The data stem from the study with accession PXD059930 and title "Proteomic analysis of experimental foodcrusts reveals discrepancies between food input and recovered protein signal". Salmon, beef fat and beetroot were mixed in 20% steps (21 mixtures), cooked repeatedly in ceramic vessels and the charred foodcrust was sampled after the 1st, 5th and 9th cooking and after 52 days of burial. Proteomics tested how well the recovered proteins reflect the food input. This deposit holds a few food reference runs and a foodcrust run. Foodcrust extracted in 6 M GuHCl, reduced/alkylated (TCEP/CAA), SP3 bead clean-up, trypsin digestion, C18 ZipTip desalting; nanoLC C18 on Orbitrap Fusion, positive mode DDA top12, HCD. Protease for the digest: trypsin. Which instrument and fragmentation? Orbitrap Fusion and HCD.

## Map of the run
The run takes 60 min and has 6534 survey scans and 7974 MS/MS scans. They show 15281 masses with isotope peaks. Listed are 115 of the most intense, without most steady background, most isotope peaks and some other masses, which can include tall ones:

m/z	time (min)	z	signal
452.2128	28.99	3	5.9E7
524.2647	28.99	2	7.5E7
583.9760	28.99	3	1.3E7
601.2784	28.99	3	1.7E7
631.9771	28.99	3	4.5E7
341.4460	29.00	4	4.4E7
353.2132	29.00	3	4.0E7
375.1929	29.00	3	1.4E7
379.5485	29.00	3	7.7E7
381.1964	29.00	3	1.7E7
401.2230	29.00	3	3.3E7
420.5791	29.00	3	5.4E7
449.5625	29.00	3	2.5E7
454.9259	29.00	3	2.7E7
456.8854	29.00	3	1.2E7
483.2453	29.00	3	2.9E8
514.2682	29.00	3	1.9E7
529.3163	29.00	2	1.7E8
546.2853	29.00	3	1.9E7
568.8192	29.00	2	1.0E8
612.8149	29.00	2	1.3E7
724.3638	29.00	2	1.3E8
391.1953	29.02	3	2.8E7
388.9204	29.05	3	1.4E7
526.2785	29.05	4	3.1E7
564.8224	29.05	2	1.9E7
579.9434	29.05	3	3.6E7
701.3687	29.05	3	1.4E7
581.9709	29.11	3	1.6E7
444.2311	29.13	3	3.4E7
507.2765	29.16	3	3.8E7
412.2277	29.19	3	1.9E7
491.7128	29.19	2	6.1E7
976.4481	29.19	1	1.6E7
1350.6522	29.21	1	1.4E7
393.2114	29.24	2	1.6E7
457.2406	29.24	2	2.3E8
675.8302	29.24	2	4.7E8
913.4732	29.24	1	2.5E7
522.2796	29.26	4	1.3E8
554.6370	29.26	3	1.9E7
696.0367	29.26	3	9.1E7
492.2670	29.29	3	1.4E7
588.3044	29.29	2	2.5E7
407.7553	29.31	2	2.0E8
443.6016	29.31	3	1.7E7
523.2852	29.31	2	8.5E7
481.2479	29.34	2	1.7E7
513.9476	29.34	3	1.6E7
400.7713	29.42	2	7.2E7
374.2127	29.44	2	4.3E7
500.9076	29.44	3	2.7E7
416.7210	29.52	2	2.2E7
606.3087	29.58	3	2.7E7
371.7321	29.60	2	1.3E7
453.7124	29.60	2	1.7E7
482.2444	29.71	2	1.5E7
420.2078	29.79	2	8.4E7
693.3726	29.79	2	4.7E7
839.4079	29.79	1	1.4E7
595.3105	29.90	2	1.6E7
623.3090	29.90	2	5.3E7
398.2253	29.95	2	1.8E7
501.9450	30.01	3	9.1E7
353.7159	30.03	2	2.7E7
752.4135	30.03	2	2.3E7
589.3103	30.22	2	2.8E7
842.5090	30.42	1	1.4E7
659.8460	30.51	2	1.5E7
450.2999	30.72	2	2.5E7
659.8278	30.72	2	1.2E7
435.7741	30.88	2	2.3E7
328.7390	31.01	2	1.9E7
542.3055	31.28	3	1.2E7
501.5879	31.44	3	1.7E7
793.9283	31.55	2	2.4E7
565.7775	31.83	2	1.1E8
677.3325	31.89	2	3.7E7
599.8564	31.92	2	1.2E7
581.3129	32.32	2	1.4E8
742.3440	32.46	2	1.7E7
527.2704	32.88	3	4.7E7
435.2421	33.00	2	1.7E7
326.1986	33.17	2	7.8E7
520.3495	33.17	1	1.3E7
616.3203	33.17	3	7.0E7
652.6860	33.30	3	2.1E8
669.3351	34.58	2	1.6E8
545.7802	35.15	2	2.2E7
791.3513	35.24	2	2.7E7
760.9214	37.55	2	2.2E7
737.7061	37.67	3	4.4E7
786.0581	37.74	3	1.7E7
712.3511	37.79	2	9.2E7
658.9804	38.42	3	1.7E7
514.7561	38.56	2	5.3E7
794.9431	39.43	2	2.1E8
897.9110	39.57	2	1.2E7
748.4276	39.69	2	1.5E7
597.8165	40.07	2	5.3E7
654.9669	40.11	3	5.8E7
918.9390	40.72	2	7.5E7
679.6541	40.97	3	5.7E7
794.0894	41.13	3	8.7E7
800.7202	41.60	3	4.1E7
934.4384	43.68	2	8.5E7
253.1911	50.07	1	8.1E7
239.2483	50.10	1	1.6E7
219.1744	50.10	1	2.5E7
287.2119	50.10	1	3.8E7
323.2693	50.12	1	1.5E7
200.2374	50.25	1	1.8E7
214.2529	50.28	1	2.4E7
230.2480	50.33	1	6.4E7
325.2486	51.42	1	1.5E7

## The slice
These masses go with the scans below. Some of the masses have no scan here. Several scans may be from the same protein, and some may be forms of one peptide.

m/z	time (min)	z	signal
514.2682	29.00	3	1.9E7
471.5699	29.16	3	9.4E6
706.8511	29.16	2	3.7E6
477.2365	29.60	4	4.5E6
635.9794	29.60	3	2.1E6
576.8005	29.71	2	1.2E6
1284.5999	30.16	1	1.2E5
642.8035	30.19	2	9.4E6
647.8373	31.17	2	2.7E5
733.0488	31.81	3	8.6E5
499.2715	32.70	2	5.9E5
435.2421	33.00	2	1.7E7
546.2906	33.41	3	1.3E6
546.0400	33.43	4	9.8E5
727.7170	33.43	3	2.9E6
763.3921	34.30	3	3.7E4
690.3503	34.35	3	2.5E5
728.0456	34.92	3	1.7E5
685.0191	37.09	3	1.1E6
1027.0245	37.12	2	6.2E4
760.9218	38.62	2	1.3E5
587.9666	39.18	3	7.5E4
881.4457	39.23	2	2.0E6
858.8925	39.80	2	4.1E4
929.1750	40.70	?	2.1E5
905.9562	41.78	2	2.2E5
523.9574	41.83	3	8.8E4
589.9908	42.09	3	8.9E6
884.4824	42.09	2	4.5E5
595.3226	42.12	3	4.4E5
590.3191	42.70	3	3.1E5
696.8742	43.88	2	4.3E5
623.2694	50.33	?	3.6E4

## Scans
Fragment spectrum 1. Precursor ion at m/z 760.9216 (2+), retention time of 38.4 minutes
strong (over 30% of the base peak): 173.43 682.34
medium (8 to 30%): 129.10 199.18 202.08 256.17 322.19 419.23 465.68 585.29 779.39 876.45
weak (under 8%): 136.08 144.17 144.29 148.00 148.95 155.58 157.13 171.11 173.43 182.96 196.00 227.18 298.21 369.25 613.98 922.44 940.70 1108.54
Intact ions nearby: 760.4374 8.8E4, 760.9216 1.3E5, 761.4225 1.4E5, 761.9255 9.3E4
Ions assigned:
- 585.29: y5
- 682.34: y6
- 779.39: y7
- 876.45: y8
- 227.18: b2
- 298.21: b3
- 369.25: b4
- 129.10: y1-H2O
- 199.18: a2
- 256.17: int. LAA
- 419.23: int. AALY
- 136.08: immonium Y
Peptide: ILAALYPPPPPEDK
Assignment confidence: secure, 99%
Next best: none in contention
Source protein: Myosin heavy chain, fast skeletal muscle (LOC106591213, A0ABM3CJA1, Salmo salar)

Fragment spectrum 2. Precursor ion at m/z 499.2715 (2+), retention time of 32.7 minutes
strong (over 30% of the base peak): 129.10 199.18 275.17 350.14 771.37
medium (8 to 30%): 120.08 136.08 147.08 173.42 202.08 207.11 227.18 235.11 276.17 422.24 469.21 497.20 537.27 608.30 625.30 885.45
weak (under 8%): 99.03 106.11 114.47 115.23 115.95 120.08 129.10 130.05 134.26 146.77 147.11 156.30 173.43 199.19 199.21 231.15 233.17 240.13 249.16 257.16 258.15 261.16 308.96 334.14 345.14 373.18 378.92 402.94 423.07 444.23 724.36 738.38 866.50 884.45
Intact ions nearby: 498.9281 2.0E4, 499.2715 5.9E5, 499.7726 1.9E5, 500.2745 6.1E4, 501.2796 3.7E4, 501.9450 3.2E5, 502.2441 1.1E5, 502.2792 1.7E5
Ions assigned:
- 147.08: y1
- 275.17: y2
- 422.24: y3
- 537.27: y4
- 608.30: y5
- 771.37: y6
- 884.45: y7
- 227.18: b2
- 130.05: y1-NH3
- 257.16: y2-H2O
- 258.15: y2-NH3
- 199.18: a2
- 207.11: int. YA-CO
- 235.11: int. YA
- 276.17: int. FK
- 334.14: int. ADF
- 350.14: int. YAD
- 497.20: int. YADF
- 120.08: immonium F
- 136.08: immonium Y
Peptide: ILYADFKQ
Assignment confidence: uncertain, 50%
Next best: IIYADFKQ - uncertain, 50%
The I/L forms fit the peaks equally well.
Source protein: Myosin heavy chain, fast skeletal muscle (LOC106591213, A0ABM3CJA1, Salmo salar) (or a close relative)

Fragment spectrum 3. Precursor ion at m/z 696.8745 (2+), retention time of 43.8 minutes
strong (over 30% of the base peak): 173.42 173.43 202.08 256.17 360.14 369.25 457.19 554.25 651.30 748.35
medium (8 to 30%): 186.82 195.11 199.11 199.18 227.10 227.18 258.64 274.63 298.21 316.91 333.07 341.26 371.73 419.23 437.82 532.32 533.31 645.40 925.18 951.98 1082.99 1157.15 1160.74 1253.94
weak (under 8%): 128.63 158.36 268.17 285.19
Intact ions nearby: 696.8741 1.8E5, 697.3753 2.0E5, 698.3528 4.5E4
Against scan 1, this peptide measures about 128.09 Da lighter. Shared peaks include scan 1's b2, b3 and b4. Moved by the same mass: scan 1's y5 to 457.19 (y4 here), y6 to 554.25 (y5 here), y7 to 651.30 (y6 here), y8 to 748.35 (y7 here).
Ions assigned:
- 360.14: y3
- 457.19: y4
- 554.25: y5
- 651.30: y6
- 748.35: y7
- 227.18: b2
- 298.21: b3
- 369.25: b4
- 645.40: b6
- 199.18: a2
- 341.26: a4
- 195.11: int. PP
- 199.11: int. PE-CO
- 227.10: int. PE
- 256.17: int. LAA
- 419.23: int. AALY
Peptide: ILAALYPPPPPED
Assignment confidence: secure, 98%
Next best: none in contention
Source protein: Myosin heavy chain, fast skeletal muscle (LOC106591213, A0ABM3CJA1, Salmo salar)

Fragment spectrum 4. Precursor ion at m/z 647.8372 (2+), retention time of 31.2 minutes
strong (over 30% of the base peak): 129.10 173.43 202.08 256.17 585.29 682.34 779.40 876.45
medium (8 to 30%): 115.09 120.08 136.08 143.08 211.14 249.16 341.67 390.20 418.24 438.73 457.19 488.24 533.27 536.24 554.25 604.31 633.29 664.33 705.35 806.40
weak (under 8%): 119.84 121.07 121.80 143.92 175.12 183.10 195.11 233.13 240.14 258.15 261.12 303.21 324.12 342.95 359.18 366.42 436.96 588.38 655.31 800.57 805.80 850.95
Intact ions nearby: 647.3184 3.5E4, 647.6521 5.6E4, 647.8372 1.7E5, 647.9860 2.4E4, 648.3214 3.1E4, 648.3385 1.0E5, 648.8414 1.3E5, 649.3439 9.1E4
Relative to scan 1, the neutral mass is about 226.17 Da lighter. Shared peaks include that scan's y5, y6, y7 and y8. Moved by the same mass: scan 1's b4 to 143.08 (b2 here).
Ions assigned:
- 488.24: y4
- 585.29: y5
- 682.34: y6
- 341.67: y6^2
- 779.40: y7
- 390.20: y7^2
- 876.45: y8
- 438.73: y8^2
- 143.08: b2
- 256.17: b3
- 129.10: y1-H2O
- 664.33: y6-H2O
- 115.09: a2
- 195.11: int. PP
- 233.13: int. YP-CO
- 261.12: int. YP
- 536.24: int. PPPED
- 633.29: int. PPPPED
- 136.08: immonium Y
Peptide: AALYPPPPPEDK
Assignment confidence: secure, 99%
Next best: none in contention
Source protein: Myosin heavy chain, fast skeletal muscle (LOC106591213, A0ABM3CJA1, Salmo salar)

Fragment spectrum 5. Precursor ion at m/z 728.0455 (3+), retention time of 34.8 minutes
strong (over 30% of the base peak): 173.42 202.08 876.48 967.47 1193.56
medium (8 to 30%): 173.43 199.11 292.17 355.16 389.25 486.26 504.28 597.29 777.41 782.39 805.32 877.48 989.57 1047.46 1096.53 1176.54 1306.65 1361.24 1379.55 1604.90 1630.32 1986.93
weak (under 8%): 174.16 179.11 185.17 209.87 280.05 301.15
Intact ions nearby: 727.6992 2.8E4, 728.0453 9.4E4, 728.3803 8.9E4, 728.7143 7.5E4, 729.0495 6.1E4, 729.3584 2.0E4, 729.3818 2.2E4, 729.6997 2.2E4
Ions assigned:
- 389.25: y3
- 504.28: y4
- 782.39: y6
- 967.47: y8
- 1096.53: y9
- 1193.56: y10
- 597.29: y10^2
- 1306.65: y11
- 292.17: b2
- 777.41: b7
- 876.48: b8
- 989.57: b9
- 1176.54: y10-NH3
Peptide: YKVLN(+0.98)ASVIPEGQFMDNKK
Assignment confidence: probable, 90%
Next best: none in contention
Source protein: Myosin heavy chain, fast skeletal muscle (LOC106591213, A0ABM3CJA1, Salmo salar)

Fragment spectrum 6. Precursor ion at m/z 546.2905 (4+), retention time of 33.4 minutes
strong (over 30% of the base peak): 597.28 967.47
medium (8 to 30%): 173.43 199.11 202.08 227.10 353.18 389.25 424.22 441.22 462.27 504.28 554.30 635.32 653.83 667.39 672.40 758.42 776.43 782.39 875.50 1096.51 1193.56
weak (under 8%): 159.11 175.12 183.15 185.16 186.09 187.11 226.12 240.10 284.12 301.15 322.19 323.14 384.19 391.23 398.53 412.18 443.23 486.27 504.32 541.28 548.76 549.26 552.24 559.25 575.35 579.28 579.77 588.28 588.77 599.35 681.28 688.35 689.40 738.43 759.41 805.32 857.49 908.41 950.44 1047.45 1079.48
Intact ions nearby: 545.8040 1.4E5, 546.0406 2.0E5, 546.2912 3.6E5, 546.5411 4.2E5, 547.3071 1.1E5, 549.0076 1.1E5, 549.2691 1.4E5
Ions assigned:
- 389.25: y3
- 504.28: y4
- 635.32: y5
- 782.39: y6
- 967.47: y8
- 1096.51: y9
- 548.76: y9^2
- 1193.56: y10
- 597.28: y10^2
- 398.53: y10^3
- 653.83: y11^2
- 391.23: b3
- 504.32: b4
- 689.40: b6
- 776.43: b7
- 875.50: b8
- 486.27: y4-H2O
- 950.44: y8-NH3
- 1079.48: y9-NH3
- 588.28: y10-H2O^2
- 588.77: y10-NH3^2
- 758.42: b7-H2O
- 759.41: b7-NH3
- 857.49: b8-H2O
- 159.11: int. SV-CO
- 186.09: int. NA
- 187.11: int. SV
- 199.11: int. PE-CO
- 227.10: int. PE
- 284.12: int. PEG
- 412.18: int. PEGQ
- 559.25: int. PEGQF
- 549.26: y9^2 13C
Peptide: YKVLNASVIPEGQFMDNKK isolated at M+1
Assignment confidence: secure, 99%
Next best: none in contention
Source protein: Myosin heavy chain, fast skeletal muscle (LOC106591213, A0ABM3CJA1, Salmo salar)

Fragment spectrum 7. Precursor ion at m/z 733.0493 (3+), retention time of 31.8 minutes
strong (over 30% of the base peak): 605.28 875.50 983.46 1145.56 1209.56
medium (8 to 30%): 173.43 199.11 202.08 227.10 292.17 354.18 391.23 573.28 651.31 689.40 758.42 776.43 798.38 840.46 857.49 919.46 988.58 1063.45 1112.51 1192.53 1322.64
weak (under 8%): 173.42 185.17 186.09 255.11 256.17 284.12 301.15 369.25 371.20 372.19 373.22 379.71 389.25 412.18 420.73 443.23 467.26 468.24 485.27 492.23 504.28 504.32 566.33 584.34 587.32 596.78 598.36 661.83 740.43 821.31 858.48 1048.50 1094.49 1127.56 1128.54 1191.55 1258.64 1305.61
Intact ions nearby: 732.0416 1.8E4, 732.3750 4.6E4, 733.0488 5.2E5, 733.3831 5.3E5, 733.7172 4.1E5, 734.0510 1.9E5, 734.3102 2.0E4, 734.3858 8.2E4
Against scan 5, this peptide measures about 15.01 Da heavier. Recurring here: that scan's b2, y3 and y4.
Ions assigned:
- 389.25: y3
- 504.28: y4
- 651.31: y5
- 798.38: y6
- 983.46: y8
- 492.23: y8^2
- 1112.51: y9
- 1209.56: y10
- 605.28: y10^2
- 1322.64: y11
- 661.83: y11^2
- 292.17: b2
- 391.23: b3
- 504.32: b4
- 689.40: b6
- 776.43: b7
- 875.50: b8
- 988.58: b9
- 587.32: y5-CH4SO
- 919.46: y8-CH4SO
- 1048.50: y9-CH4SO
- 1094.49: y9-H2O
- 1145.56: y10-CH4SO
- 1191.55: y10-H2O
- 1192.53: y10-NH3
- 573.28: y10-CH4SO^2
- 596.78: y10-NH3^2
- 1258.64: y11-CH4SO
- 1305.61: y11-NH3
- 373.22: b3-H2O
- 758.42: b7-H2O
- 379.71: b7-H2O^2
- 857.49: b8-H2O
- 858.48: b8-NH3
- 186.09: int. NA
- 199.11: int. PE-CO
- 227.10: int. PE
- 284.12: int. PEG
- 372.19: int. NASV
- 412.18: int. PEGQ
Peptide: YKVLNASVIPEGQFM(+15.99)DNKK
Assignment confidence: secure, 99%
Next best: none in contention
Source protein: Myosin heavy chain, fast skeletal muscle (LOC106591213, A0ABM3CJA1, Salmo salar)

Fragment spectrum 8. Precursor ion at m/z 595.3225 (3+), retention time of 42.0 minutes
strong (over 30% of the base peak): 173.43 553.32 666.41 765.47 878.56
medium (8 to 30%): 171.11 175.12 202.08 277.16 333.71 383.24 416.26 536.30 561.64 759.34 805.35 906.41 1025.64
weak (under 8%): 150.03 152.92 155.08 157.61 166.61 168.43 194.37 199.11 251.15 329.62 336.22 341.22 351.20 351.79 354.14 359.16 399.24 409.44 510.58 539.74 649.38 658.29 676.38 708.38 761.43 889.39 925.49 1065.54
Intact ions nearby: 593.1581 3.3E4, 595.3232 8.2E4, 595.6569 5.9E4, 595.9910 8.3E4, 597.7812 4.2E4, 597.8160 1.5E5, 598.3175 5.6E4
Ions assigned:
- 175.12: y1
- 416.26: y3
- 553.32: y4
- 277.16: y4^2
- 666.41: y5
- 333.71: y5^2
- 765.47: y6
- 383.24: y6^2
- 878.56: y7
- 708.38: y11^2
- 561.64: y14^3
- 199.11: b2
- 759.34: b7
- 906.41: b8
- 399.24: y3-NH3
- 536.30: y4-NH3
- 649.38: y5-NH3
- 676.38: y11-CH4SO^2
- 351.20: b4-H2O
- 171.11: a2
- 155.08: int. PG
- 251.15: int. IH
- 658.29: int. PGLM(+15.99)EN
Peptide: TPGLM(+15.99)ENFLVIHQLR
Assignment confidence: secure, 99%
Next best: none in contention
Source protein: Myosin heavy chain, fast skeletal muscle (LOC106591213, A0ABM3CJA1, Salmo salar)

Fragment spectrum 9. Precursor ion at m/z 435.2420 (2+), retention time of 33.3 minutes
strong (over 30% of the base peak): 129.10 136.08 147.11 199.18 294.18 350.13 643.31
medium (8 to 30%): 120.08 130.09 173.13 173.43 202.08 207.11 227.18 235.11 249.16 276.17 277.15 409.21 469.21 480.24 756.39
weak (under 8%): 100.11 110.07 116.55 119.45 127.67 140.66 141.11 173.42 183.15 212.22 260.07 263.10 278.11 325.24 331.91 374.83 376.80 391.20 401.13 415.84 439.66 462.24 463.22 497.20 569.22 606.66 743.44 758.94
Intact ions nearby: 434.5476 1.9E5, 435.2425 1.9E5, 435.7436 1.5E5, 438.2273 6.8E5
Ions assigned:
- 147.11: y1
- 294.18: y2
- 409.21: y3
- 480.24: y4
- 643.31: y5
- 756.39: y6
- 227.18: b2
- 129.10: y1-H2O
- 130.09: y1-NH3
- 276.17: y2-H2O
- 277.15: y2-NH3
- 391.20: y3-H2O
- 462.24: y4-H2O
- 463.22: y4-NH3
- 199.18: a2
- 207.11: int. YA-CO
- 235.11: int. YA
- 263.10: int. DF
- 350.13: int. YAD
- 497.20: int. YADF
- 120.08: immonium F
- 136.08: immonium Y
Peptide: ILYADFK
Assignment confidence: uncertain, 45%
Next best: IIYADFK - uncertain, 45%
The I/L forms fit the peaks equally well.
Source protein: Myosin heavy chain, fast skeletal muscle (LOC106591213, A0ABM3CJA1, Salmo salar) (or a close relative)

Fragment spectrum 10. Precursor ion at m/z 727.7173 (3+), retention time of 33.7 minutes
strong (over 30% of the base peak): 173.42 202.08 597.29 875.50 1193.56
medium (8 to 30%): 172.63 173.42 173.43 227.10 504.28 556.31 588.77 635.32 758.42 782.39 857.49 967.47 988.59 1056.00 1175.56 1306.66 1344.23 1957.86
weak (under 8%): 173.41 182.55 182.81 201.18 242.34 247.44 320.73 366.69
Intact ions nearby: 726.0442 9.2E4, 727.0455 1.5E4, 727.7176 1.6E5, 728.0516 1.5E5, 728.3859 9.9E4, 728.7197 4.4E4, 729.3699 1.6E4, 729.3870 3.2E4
Against scan 5, this peptide measures about 0.98 Da lighter. The peaks in common include scan 5's y4, y6, y8, y10, y10^2 and y11. Moved by the same mass: scan 5's b8 to 875.50, b9 to 988.59.
Ions assigned:
- 504.28: y4
- 635.32: y5
- 782.39: y6
- 967.47: y8
- 1193.56: y10
- 597.29: y10^2
- 1306.66: y11
- 875.50: b8
- 988.59: b9
- 1175.56: y10-H2O
- 588.77: y10-NH3^2
- 758.42: b7-H2O
- 857.49: b8-H2O
- 227.10: int. PE
Peptide: YKVLNASVIPEGQFMDNKK
Assignment confidence: probable, 90%
Next best: none in contention
Source protein: Myosin heavy chain, fast skeletal muscle (LOC106591213, A0ABM3CJA1, Salmo salar)

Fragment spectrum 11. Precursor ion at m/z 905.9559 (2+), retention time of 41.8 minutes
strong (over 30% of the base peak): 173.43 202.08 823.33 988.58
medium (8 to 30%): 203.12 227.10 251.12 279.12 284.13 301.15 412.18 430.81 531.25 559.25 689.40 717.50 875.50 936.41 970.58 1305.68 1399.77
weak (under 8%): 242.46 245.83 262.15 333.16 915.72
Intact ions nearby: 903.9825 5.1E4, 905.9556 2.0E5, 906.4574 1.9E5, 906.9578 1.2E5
Compared with scan 10, this peptide measures about 370.23 Da lighter. Recurring here: that scan's b8 and b9. Moved by the same mass: scan 10's y10 to 823.33 (y7 here), y11 to 936.41 (y8 here).
Ions assigned:
- 823.33: y7
- 936.41: y8
- 689.40: b6
- 875.50: b8
- 988.58: b9
- 1399.77: b13
- 970.58: b9-H2O
- 284.13: int. PEG
- 333.16: int. GQF
- 412.18: int. PEGQ
- 559.25: int. PEGQF
Peptide: YKVLNASVIPEGQFMD
Assignment confidence: probable, 90%
Next best: none in contention
Source protein: Myosin heavy chain, fast skeletal muscle (LOC106591213, A0ABM3CJA1, Salmo salar)

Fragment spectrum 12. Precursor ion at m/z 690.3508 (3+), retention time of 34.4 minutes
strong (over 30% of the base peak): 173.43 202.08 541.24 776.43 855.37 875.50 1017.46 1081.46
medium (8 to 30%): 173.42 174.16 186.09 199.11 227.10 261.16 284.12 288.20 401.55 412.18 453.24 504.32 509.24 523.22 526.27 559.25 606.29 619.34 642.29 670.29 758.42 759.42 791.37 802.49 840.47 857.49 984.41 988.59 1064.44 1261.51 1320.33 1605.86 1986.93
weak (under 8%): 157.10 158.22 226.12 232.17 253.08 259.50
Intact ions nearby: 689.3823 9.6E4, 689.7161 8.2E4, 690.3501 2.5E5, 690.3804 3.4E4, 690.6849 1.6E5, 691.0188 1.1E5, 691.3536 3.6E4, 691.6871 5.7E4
Compared with scan 7, the neutral mass is about 128.10 Da lighter. The peaks in common include scan 7's b4, b7, b8 and b9. Shifted by that mass: scan 7's y3 to 261.16 (y2 here), y5 to 523.22 (y4 here), y6 to 670.29 (y5 here), y8 to 855.37 (y7 here), y9 to 984.41 (y8 here).
Ions assigned:
- 261.16: y2
- 523.22: y4
- 670.29: y5
- 855.37: y7
- 984.41: y8
- 1081.46: y9
- 541.24: y9^2
- 504.32: b4
- 776.43: b7
- 875.50: b8
- 988.59: b9
- 606.29: y5-CH4SO
- 791.37: y7-CH4SO
- 1017.46: y9-CH4SO
- 1064.44: y9-NH3
- 509.24: y9-CH4SO^2
- 758.42: b7-H2O
- 857.49: b8-H2O
- 186.09: int. NA
- 199.11: int. PE-CO
- 227.10: int. PE
- 284.12: int. PEG
- 412.18: int. PEGQ
- 559.25: int. PEGQF
Peptide: YKVLNASVIPEGQFM(+15.99)DNK
Assignment confidence: secure, 99%
Next best: none in contention
Source protein: Myosin heavy chain, fast skeletal muscle (LOC106591213, A0ABM3CJA1, Salmo salar)

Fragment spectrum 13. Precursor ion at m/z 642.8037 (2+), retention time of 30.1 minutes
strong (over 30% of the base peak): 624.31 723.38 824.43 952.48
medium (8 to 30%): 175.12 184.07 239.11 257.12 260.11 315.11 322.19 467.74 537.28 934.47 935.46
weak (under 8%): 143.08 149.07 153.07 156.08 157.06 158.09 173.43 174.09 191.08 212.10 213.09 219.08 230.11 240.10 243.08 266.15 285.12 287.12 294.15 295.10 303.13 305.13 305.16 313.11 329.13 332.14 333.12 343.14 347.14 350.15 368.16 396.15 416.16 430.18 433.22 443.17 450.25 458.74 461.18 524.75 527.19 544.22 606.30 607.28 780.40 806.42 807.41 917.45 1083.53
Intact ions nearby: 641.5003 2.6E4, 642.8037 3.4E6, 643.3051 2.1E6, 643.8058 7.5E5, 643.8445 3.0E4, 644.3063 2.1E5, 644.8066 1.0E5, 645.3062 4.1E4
Ions assigned:
- 175.12: y1
- 322.19: y2
- 450.25: y3
- 537.28: y4
- 624.31: y5
- 723.38: y6
- 824.43: y7
- 952.48: y8
- 1083.53: y9
- 333.12: b4
- 461.18: b5
- 158.09: y1-NH3
- 305.16: y2-NH3
- 433.22: y3-NH3
- 606.30: y5-H2O
- 607.28: y5-NH3
- 806.42: y7-H2O
- 807.41: y7-NH3
- 934.47: y8-H2O
- 935.46: y8-NH3
- 467.74: y8-H2O^2
- 184.07: b3-H2O
- 315.11: b4-H2O
- 443.17: b5-H2O
- 544.22: b6-H2O
- 174.09: a3
- 305.13: a4
- 191.08: int. SM-CO
- 212.10: int. QT-H2O
- 219.08: int. SM
- 230.11: int. QT
- 260.11: int. MQ
- 285.12: int. SSQ-H2O
- 303.13: int. SSQ
- 329.13: int. SMQ-H2O
- 347.14: int. SMQ
Peptide: GGSMQTVSSQFR
Assignment confidence: secure, 99%
Next best: none in contention
Source protein: Myosin heavy chain, fast skeletal muscle (LOC106591213, A0ABM3CJA1, Salmo salar)

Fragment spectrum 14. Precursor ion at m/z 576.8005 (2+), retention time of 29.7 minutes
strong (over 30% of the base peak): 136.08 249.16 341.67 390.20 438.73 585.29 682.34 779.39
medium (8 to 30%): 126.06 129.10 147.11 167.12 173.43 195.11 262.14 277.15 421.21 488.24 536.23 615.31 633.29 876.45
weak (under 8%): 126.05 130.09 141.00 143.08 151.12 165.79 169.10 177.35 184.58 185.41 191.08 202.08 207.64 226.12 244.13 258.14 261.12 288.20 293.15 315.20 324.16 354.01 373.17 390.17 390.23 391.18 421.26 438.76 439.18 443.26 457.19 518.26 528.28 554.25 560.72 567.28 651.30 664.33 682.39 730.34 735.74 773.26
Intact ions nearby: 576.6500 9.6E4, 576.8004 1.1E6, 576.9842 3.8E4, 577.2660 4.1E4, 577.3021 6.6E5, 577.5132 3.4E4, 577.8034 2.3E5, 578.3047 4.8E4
Compared with scan 4, the neutral mass is about 142.07 Da lighter. Recurring here: that scan's y4, y5, y6, y6^2, y7, y7^2, y8 and y8^2.
Ions assigned:
- 147.11: y1
- 262.14: y2
- 391.18: y3
- 488.24: y4
- 585.29: y5
- 293.15: y5^2
- 682.34: y6
- 341.67: y6^2
- 779.39: y7
- 390.20: y7^2
- 876.45: y8
- 438.73: y8^2
- 277.15: b2
- 129.10: y1-H2O
- 130.09: y1-NH3
- 244.13: y2-H2O
- 373.17: y3-H2O
- 567.28: y5-H2O
- 664.33: y6-H2O
- 249.16: a2
- 167.12: int. PP-CO
- 195.11: int. PP
- 261.12: int. YP
- 324.16: int. PPE
- 421.21: int. PPPE
- 439.18: int. PPED
- 518.26: int. PPPPE
- 536.23: int. PPPED
- 615.31: int. PPPPPE
- 633.29: int. PPPPED
- 136.08: immonium Y
Peptide: LYPPPPPEDK
Assignment confidence: secure, 99%
Next best: none in contention
Source protein: Myosin heavy chain, fast skeletal muscle (LOC106591213, A0ABM3CJA1, Salmo salar)

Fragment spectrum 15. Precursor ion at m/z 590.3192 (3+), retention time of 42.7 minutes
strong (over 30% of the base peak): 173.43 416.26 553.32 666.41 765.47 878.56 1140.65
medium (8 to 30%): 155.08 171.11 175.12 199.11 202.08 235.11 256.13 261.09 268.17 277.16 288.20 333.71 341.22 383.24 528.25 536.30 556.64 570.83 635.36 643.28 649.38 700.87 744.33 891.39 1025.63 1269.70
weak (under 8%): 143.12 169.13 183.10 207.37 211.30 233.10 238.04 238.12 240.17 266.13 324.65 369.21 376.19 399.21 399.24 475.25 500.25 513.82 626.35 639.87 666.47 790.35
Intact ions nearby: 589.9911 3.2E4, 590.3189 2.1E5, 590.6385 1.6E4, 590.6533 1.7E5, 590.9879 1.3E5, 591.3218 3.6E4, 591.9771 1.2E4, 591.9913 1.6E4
Relative to scan 8, the neutral mass is about 15.01 Da lighter. Recurring here: that scan's y3, y4, y4^2, y5, y5^2, y6, y6^2 and y7. Moved by the same mass, divided by the ion's charge: that scan's b7 to 744.33, b8 to 891.39, y11^2 to 700.87, y14^3 to 556.64.
Ions assigned:
- 175.12: y1
- 288.20: y2
- 416.26: y3
- 553.32: y4
- 277.16: y4^2
- 666.41: y5
- 333.71: y5^2
- 765.47: y6
- 383.24: y6^2
- 878.56: y7
- 1025.63: y8
- 1140.65: y9
- 570.83: y9^2
- 1269.70: y10
- 635.36: y10^2
- 700.87: y11^2
- 556.64: y14^3
- 199.11: b2
- 256.13: b3
- 369.21: b4
- 500.25: b5
- 744.33: b7
- 891.39: b8
- 399.24: y3-NH3
- 536.30: y4-NH3
- 649.38: y5-NH3
- 626.35: y10-H2O^2
- 238.12: b3-H2O
- 171.11: a2
- 341.22: a4
- 155.08: int. PG
- 233.10: int. ME-CO
- 261.09: int. ME
- 266.13: int. HQ
- 268.17: int. PGL
- 376.19: int. N(+0.98)FL
- 399.21: int. PGLM
- 475.25: int. N(+0.98)FLV
- 528.25: int. PGLME
- 643.28: int. PGLMEN(+0.98)
Peptide: TPGLMEN(+0.98)FLVIHQLR
Assignment confidence: secure, 98%
Next best: none in contention
Source protein: Myosin heavy chain, fast skeletal muscle (LOC106591213, A0ABM3CJA1, Salmo salar)

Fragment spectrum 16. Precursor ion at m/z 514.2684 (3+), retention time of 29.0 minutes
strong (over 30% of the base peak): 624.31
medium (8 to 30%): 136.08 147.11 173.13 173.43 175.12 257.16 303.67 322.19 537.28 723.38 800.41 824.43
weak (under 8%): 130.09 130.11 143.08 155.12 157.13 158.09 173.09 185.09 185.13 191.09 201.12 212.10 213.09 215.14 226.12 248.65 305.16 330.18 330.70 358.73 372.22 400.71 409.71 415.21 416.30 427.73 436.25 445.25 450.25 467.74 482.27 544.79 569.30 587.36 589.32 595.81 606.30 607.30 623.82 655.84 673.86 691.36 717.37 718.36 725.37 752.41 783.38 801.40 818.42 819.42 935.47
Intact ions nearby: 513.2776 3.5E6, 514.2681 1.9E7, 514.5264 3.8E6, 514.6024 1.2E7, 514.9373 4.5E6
Compared with scan 13, the neutral mass is about 256.19 Da heavier. Recurring here: that scan's y1, y2, y3, y4, y5, y6 and y7. Shifted by that mass: that scan's b4 to 589.32 (b6 here), b5 to 717.37 (b7 here).
Ions assigned:
- 175.12: y1
- 322.19: y2
- 450.25: y3
- 537.28: y4
- 624.31: y5
- 723.38: y6
- 824.43: y7
- 589.32: b6
- 717.37: b7
- 818.42: b8
- 409.71: b8^2
- 158.09: y1-NH3
- 305.16: y2-NH3
- 606.30: y5-H2O
- 935.47: y8-NH3
- 467.74: y8-H2O^2
- 800.41: b8-H2O
- 801.40: b8-NH3
- 400.71: b8-H2O^2
- 173.13: int. TV-CO
- 201.12: int. TV
- 330.18: int. KGGS
Peptide: KKGGSMQTVSSQFR
Assignment confidence: secure, 99%
Next best: none in contention
Source protein: Myosin heavy chain, fast skeletal muscle (LOC106591213, A0ABM3CJA1, Salmo salar)

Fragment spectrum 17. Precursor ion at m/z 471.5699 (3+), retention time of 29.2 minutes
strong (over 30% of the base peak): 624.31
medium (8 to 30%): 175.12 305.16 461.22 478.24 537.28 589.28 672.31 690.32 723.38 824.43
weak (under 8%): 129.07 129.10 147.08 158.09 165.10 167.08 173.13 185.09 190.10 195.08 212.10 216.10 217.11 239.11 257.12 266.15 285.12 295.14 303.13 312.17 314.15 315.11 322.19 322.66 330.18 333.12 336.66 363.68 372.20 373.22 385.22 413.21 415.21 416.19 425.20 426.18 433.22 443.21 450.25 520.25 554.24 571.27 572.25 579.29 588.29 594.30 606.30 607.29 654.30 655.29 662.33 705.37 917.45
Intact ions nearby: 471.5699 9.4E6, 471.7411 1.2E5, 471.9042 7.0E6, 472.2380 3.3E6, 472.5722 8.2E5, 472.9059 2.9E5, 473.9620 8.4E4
Against scan 13, this peptide measures about 128.10 Da heavier. Shared peaks include scan 13's y1, y2, y3, y4, y5, y6 and y7. Shifted by that mass: scan 13's b4 to 461.22 (b5 here), b5 to 589.28 (b6 here).
Ions assigned:
- 175.12: y1
- 322.19: y2
- 450.25: y3
- 537.28: y4
- 624.31: y5
- 723.38: y6
- 824.43: y7
- 330.18: b4
- 461.22: b5
- 589.28: b6
- 295.14: b6^2
- 690.32: b7
- 158.09: y1-NH3
- 305.16: y2-NH3
- 433.22: y3-NH3
- 217.11: y3-NH3^2
- 520.25: y4-NH3
- 606.30: y5-H2O
- 607.29: y5-NH3
- 705.37: y6-H2O
- 312.17: b4-H2O
- 443.21: b5-H2O
- 571.27: b6-H2O
- 572.25: b6-NH3
- 672.31: b7-H2O
- 336.66: b7-H2O^2
- 662.33: a7
- 216.10: int. SQ
- 285.12: int. SSQ-H2O
- 303.13: int. SSQ
- 333.12: int. GGSM
Peptide: KGGSMQTVSSQFR
Assignment confidence: secure, 99%
Next best: none in contention
Source protein: Myosin heavy chain, fast skeletal muscle (LOC106591213, A0ABM3CJA1, Salmo salar)

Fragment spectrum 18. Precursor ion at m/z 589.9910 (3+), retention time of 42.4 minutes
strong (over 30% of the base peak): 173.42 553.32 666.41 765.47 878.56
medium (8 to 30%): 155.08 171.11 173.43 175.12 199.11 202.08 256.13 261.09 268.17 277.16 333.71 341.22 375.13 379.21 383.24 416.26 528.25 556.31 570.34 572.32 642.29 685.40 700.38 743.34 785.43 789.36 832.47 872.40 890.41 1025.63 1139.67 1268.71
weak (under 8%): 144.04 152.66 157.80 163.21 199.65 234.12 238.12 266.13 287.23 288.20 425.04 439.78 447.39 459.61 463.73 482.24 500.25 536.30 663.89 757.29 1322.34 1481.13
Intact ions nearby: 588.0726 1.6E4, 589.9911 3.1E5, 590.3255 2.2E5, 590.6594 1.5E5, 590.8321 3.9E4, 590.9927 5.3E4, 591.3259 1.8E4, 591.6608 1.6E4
Relative to scan 15, this peptide measures about 0.98 Da lighter. Recurring here: scan 15's y4, y4^2, y5, y5^2, y6, y6^2, y7 and y8. Moved by the same mass, divided by the ion's charge: scan 15's b7 to 743.34, b8 to 890.41, y9 to 1139.67, y9^2 to 570.34, y10 to 1268.71.
Ions assigned:
- 175.12: y1
- 288.20: y2
- 416.26: y3
- 553.32: y4
- 277.16: y4^2
- 666.41: y5
- 333.71: y5^2
- 765.47: y6
- 383.24: y6^2
- 878.56: y7
- 439.78: y7^2
- 1025.63: y8
- 1139.67: y9
- 570.34: y9^2
- 1268.71: y10
- 700.38: y11^2
- 785.43: y13^2
- 556.31: y14^3
- 199.11: b2
- 256.13: b3
- 500.25: b5
- 743.34: b7
- 890.41: b8
- 536.30: y4-NH3
- 238.12: b3-H2O
- 482.24: b5-H2O
- 872.40: b8-H2O
- 171.11: a2
- 155.08: int. PG
- 261.09: int. ME
- 266.13: int. HQ
- 268.17: int. PGL
- 375.13: int. MEN
- 379.21: int. IHQ
- 528.25: int. PGLME
- 642.29: int. PGLMEN
Peptide: TPGLMENFLVIHQLR
Assignment confidence: secure, 99%
Next best: none in contention
Source protein: Myosin heavy chain, fast skeletal muscle (LOC106591213, A0ABM3CJA1, Salmo salar)

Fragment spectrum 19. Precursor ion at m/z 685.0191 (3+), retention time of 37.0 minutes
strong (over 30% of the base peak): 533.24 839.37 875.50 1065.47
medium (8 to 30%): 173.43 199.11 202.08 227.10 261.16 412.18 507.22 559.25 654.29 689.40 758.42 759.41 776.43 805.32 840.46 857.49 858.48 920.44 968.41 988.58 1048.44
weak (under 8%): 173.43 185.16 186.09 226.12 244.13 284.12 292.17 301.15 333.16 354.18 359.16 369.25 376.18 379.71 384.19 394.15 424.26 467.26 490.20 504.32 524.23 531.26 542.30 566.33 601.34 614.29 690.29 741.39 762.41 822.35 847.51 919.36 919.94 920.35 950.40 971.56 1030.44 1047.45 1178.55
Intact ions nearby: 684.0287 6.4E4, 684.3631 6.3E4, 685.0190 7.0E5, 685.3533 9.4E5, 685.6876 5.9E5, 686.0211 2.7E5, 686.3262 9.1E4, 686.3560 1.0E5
Against scan 12, this peptide measures about 16.00 Da lighter. Shared peaks include scan 12's b4, b7, b8, b9 and y2. Moved by the same mass: scan 12's y4 to 507.22, y5 to 654.29, y7 to 839.37, y8 to 968.41, y9 to 1065.47.
Ions assigned:
- 261.16: y2
- 376.18: y3
- 507.22: y4
- 654.29: y5
- 839.37: y7
- 968.41: y8
- 1065.47: y9
- 533.24: y9^2
- 1178.55: y10
- 292.17: b2
- 504.32: b4
- 689.40: b6
- 776.43: b7
- 875.50: b8
- 988.58: b9
- 244.13: y2-NH3
- 359.16: y3-NH3
- 490.20: y4-NH3
- 822.35: y7-NH3
- 950.40: y8-H2O
- 1047.45: y9-H2O
- 1048.44: y9-NH3
- 524.23: y9-H2O^2
- 601.34: b5-NH3
- 758.42: b7-H2O
- 379.71: b7-H2O^2
- 857.49: b8-H2O
- 858.48: b8-NH3
- 971.56: b9-NH3
- 847.51: a8
- 186.09: int. NA
- 199.11: int. PE-CO
- 227.10: int. PE
- 284.12: int. PEG
- 333.16: int. GQF
- 394.15: int. FMD
- 412.18: int. PEGQ
- 559.25: int. PEGQF
- 690.29: int. PEGQFM
Peptide: YKVLNASVIPEGQFMDNK
Assignment confidence: secure, 99%
Next best: none in contention
Source protein: Myosin heavy chain, fast skeletal muscle (LOC106591213, A0ABM3CJA1, Salmo salar)

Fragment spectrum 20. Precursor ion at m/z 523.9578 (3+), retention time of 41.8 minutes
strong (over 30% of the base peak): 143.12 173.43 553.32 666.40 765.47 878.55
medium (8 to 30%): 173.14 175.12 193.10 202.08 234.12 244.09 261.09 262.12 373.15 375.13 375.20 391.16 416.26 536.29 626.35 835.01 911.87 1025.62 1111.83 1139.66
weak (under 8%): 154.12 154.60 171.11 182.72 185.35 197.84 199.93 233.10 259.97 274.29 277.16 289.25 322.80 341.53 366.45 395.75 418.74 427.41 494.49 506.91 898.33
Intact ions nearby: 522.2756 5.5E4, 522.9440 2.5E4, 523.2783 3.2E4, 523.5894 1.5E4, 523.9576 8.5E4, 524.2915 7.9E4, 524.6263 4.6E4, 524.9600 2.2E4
Relative to scan 18, the neutral mass is about 198.10 Da lighter. The peaks in common include scan 18's y3, y4, y4^2, y5, y6, y7, y8 and y9.
Ions assigned:
- 175.12: y1
- 416.26: y3
- 553.32: y4
- 277.16: y4^2
- 666.40: y5
- 765.47: y6
- 878.55: y7
- 1025.62: y8
- 1139.66: y9
- 171.11: b2
- 536.29: y4-NH3
- 143.12: a2
- 233.10: int. ME-CO
- 234.12: int. NF-CO
- 244.09: int. EN
- 261.09: int. ME
- 262.12: int. NF
- 373.15: int. ENF-H2O
- 375.13: int. MEN
- 375.20: int. NFL
- 391.16: int. ENF
Peptide: GLMENFLVIHQLR
Assignment confidence: secure, 99%
Next best: none in contention
Source protein: Myosin heavy chain, fast skeletal muscle (LOC106591213, A0ABM3CJA1, Salmo salar)

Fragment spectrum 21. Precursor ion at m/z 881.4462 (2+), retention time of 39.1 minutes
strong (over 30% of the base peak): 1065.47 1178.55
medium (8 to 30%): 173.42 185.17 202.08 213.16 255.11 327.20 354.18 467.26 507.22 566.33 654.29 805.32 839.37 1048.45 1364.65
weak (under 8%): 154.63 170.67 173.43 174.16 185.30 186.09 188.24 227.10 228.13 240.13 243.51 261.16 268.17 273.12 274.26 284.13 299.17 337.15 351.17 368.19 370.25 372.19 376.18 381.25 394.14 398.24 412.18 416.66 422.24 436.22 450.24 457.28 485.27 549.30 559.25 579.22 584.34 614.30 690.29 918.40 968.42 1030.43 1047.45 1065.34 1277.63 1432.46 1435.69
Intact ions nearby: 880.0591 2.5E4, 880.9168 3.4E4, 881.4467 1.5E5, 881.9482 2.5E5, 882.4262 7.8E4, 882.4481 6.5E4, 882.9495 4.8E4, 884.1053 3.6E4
Compared with scan 19, this peptide measures about 291.16 Da lighter. Recurring here: that scan's y2, y3, y4, y5, y7, y8, y9 and y10. Shifted by that mass: scan 19's b4 to 213.16 (b2 here), b6 to 398.24 (b4 here), b7 to 485.27 (b5 here), b8 to 584.34 (b6 here).
Ions assigned:
- 261.16: y2
- 376.18: y3
- 507.22: y4
- 654.29: y5
- 839.37: y7
- 968.42: y8
- 1065.47: y9
- 1178.55: y10
- 1277.63: y11
- 1364.65: y12
- 1435.69: y13
- 213.16: b2
- 327.20: b3
- 398.24: b4
- 485.27: b5
- 584.34: b6
- 1047.45: y9-H2O
- 1048.45: y9-NH3
- 467.26: b5-H2O
- 566.33: b6-H2O
- 185.17: a2
- 370.25: a4
- 457.28: a5
- 186.09: int. NA
- 227.10: int. PE
- 228.13: int. LN
- 255.11: int. NAS-H2O
- 273.12: int. NAS
- 284.13: int. PEG
- 299.17: int. LNA
- 372.19: int. NASV
- 394.14: int. FMD
- 412.18: int. PEGQ
- 559.25: int. PEGQF
- 690.29: int. PEGQFM
Peptide: VLNASVIPEGQFMDNK
Assignment confidence: secure, 99%
Next best: none in contention
Source protein: Myosin heavy chain, fast skeletal muscle (LOC106591213, A0ABM3CJA1, Salmo salar)

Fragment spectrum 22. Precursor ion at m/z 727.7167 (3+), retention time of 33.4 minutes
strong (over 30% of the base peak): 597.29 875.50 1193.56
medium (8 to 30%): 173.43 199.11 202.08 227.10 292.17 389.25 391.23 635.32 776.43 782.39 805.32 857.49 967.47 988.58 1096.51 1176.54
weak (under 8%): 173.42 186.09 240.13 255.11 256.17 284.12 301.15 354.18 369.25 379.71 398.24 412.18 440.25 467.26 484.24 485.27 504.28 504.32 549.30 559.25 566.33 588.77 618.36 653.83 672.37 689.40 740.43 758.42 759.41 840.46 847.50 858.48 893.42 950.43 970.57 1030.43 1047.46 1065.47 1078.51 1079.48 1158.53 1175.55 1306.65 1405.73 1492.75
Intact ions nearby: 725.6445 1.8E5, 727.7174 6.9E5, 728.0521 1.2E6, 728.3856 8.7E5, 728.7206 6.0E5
Same precursor as scan 10 and at about the same time. Recurring here: scan 10's b9, y4, y5, y6, y8, y10, y10^2 and y11.
Ions assigned:
- 389.25: y3
- 504.28: y4
- 635.32: y5
- 782.39: y6
- 967.47: y8
- 484.24: y8^2
- 1096.51: y9
- 1193.56: y10
- 597.29: y10^2
- 1306.65: y11
- 653.83: y11^2
- 1405.73: y12
- 1492.75: y13
- 292.17: b2
- 391.23: b3
- 504.32: b4
- 618.36: b5
- 689.40: b6
- 776.43: b7
- 875.50: b8
- 988.58: b9
- 893.42: y7-NH3
- 950.43: y8-NH3
- 1078.51: y9-H2O
- 1079.48: y9-NH3
- 1175.55: y10-H2O
- 1176.54: y10-NH3
- 588.77: y10-NH3^2
- 672.37: b6-NH3
- 758.42: b7-H2O
- 379.71: b7-H2O^2
- 857.49: b8-H2O
- 858.48: b8-NH3
- 970.57: b9-H2O
- 847.50: a8
- 186.09: int. NA
- 199.11: int. PE-CO
- 227.10: int. PE
- 284.12: int. PEG
- 398.24: int. VLNA
- 412.18: int. PEGQ
- 559.25: int. PEGQF
Peptide: YKVLNASVIPEGQFMDNKK
Assignment confidence: secure, 99%
Next best: none in contention
Source protein: Myosin heavy chain, fast skeletal muscle (LOC106591213, A0ABM3CJA1, Salmo salar)

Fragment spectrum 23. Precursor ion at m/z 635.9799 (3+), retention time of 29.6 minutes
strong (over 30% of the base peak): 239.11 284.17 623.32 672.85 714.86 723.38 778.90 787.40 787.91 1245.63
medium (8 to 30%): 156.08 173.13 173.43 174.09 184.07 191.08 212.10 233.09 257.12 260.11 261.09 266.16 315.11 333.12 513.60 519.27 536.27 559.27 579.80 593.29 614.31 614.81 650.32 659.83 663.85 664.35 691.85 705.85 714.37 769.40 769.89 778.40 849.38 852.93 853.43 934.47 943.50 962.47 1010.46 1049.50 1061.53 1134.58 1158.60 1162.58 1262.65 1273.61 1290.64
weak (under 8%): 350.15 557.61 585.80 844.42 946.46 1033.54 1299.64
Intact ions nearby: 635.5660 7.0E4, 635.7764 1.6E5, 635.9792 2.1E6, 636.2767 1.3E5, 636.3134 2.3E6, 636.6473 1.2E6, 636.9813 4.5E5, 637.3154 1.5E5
Relative to scan 13, this peptide measures about 621.33 Da heavier. The peaks in common include scan 13's b4. Shifted by that mass: scan 13's y2 to 943.50 (y7 here), y4 to 1158.60 (y9 here), y5 to 1245.63 (y10 here).
Ions assigned:
- 284.17: y2
- 943.50: y7
- 1158.60: y9
- 579.80: y9^2
- 1245.63: y10
- 623.32: y10^2
- 672.85: y11^2
- 723.38: y12^2
- 787.40: y13^2
- 852.93: y14^2
- 333.12: b4
- 266.16: y2-H2O
- 614.31: y10-H2O^2
- 614.81: y10-NH3^2
- 663.85: y11-H2O^2
- 714.37: y12-H2O^2
- 714.86: y12-NH3^2
- 778.40: y13-H2O^2
- 778.90: y13-NH3^2
- 844.42: y14-NH3^2
- 184.07: b3-H2O
- 315.11: b4-H2O
- 174.09: a3
- 260.11: int. MQ
- 519.27: int. SQFR
- 664.35: y11-H2O^2 13C
- 787.91: y13^2 13C
- 853.43: y14^2 13C
Peptide: GGSMQTVSSQFRENLHK
Assignment confidence: secure, 99%
Next best: none in contention
Source protein: Myosin heavy chain, fast skeletal muscle (LOC106591213, A0ABM3CJA1, Salmo salar)

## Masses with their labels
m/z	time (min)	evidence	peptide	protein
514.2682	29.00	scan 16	KKGGSMQTVSSQFR	Myosin heavy chain, fast skeletal muscle (A0ABM3CJA1)
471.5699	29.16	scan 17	KGGSMQTVSSQFR	Myosin heavy chain, fast skeletal muscle (A0ABM3CJA1)
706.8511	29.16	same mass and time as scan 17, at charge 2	KGGSMQTVSSQFR	Myosin heavy chain, fast skeletal muscle (A0ABM3CJA1)
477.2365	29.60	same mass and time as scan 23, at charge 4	GGSMQTVSSQFRENLHK	Myosin heavy chain, fast skeletal muscle (A0ABM3CJA1)
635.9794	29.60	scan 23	GGSMQTVSSQFRENLHK	Myosin heavy chain, fast skeletal muscle (A0ABM3CJA1)
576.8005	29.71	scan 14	LYPPPPPEDK	Myosin heavy chain, fast skeletal muscle (A0ABM3CJA1)
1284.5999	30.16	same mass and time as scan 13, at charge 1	GGSMQTVSSQFR	Myosin heavy chain, fast skeletal muscle (A0ABM3CJA1)
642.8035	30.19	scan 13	GGSMQTVSSQFR	Myosin heavy chain, fast skeletal muscle (A0ABM3CJA1)
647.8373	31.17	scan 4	AALYPPPPPEDK	Myosin heavy chain, fast skeletal muscle (A0ABM3CJA1)
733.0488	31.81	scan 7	YKVLNASVIPEGQFM(+15.99)DNKK	Myosin heavy chain, fast skeletal muscle (A0ABM3CJA1)
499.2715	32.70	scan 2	ILYADFKQ (I or L uncertain)	Myosin heavy chain, fast skeletal muscle (A0ABM3CJA1) (or a close relative)
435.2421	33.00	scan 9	ILYADFK (I or L uncertain)	Myosin heavy chain, fast skeletal muscle (A0ABM3CJA1) (or a close relative)
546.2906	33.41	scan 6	YKVLNASVIPEGQFMDNKK isolated at M+1	Myosin heavy chain, fast skeletal muscle (A0ABM3CJA1)
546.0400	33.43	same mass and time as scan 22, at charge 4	YKVLNASVIPEGQFMDNKK	Myosin heavy chain, fast skeletal muscle (A0ABM3CJA1)
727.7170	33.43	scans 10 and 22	YKVLNASVIPEGQFMDNKK	Myosin heavy chain, fast skeletal muscle (A0ABM3CJA1)
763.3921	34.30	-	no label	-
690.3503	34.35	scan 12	YKVLNASVIPEGQFM(+15.99)DNK	Myosin heavy chain, fast skeletal muscle (A0ABM3CJA1)
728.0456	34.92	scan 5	YKVLN(+0.98)ASVIPEGQFMDNKK	Myosin heavy chain, fast skeletal muscle (A0ABM3CJA1)
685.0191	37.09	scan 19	YKVLNASVIPEGQFMDNK	Myosin heavy chain, fast skeletal muscle (A0ABM3CJA1)
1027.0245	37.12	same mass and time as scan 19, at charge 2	YKVLNASVIPEGQFMDNK	Myosin heavy chain, fast skeletal muscle (A0ABM3CJA1)
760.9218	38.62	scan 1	ILAALYPPPPPEDK	Myosin heavy chain, fast skeletal muscle (A0ABM3CJA1)
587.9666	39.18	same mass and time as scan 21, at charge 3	VLNASVIPEGQFMDNK	Myosin heavy chain, fast skeletal muscle (A0ABM3CJA1)
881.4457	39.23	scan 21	VLNASVIPEGQFMDNK	Myosin heavy chain, fast skeletal muscle (A0ABM3CJA1)
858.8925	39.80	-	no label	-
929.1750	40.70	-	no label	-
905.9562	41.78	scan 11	YKVLNASVIPEGQFMD	Myosin heavy chain, fast skeletal muscle (A0ABM3CJA1)
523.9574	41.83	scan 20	GLMENFLVIHQLR	Myosin heavy chain, fast skeletal muscle (A0ABM3CJA1)
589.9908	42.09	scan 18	TPGLMENFLVIHQLR	Myosin heavy chain, fast skeletal muscle (A0ABM3CJA1)
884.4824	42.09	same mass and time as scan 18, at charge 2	TPGLMENFLVIHQLR	Myosin heavy chain, fast skeletal muscle (A0ABM3CJA1)
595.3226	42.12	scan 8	TPGLM(+15.99)ENFLVIHQLR	Myosin heavy chain, fast skeletal muscle (A0ABM3CJA1)
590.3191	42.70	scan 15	TPGLMEN(+0.98)FLVIHQLR	Myosin heavy chain, fast skeletal muscle (A0ABM3CJA1)
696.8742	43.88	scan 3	ILAALYPPPPPED	Myosin heavy chain, fast skeletal muscle (A0ABM3CJA1)
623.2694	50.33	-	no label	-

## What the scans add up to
- Scans 1, 2, 3, 4, 5, 6, 7, 8, 9, 10, 11, 12, 13, 14, 15, 16, 17, 18, 19, 20, 21, 22 and 23: 16 peptides of Myosin heavy chain, fast skeletal muscle (LOC106591213, A0ABM3CJA1, Salmo salar). These scans cover residues 621-634, 641-659, 682-696, 715-722 and 724-742 of its 1937 residues. 2 of the peptides could also come from a close relative.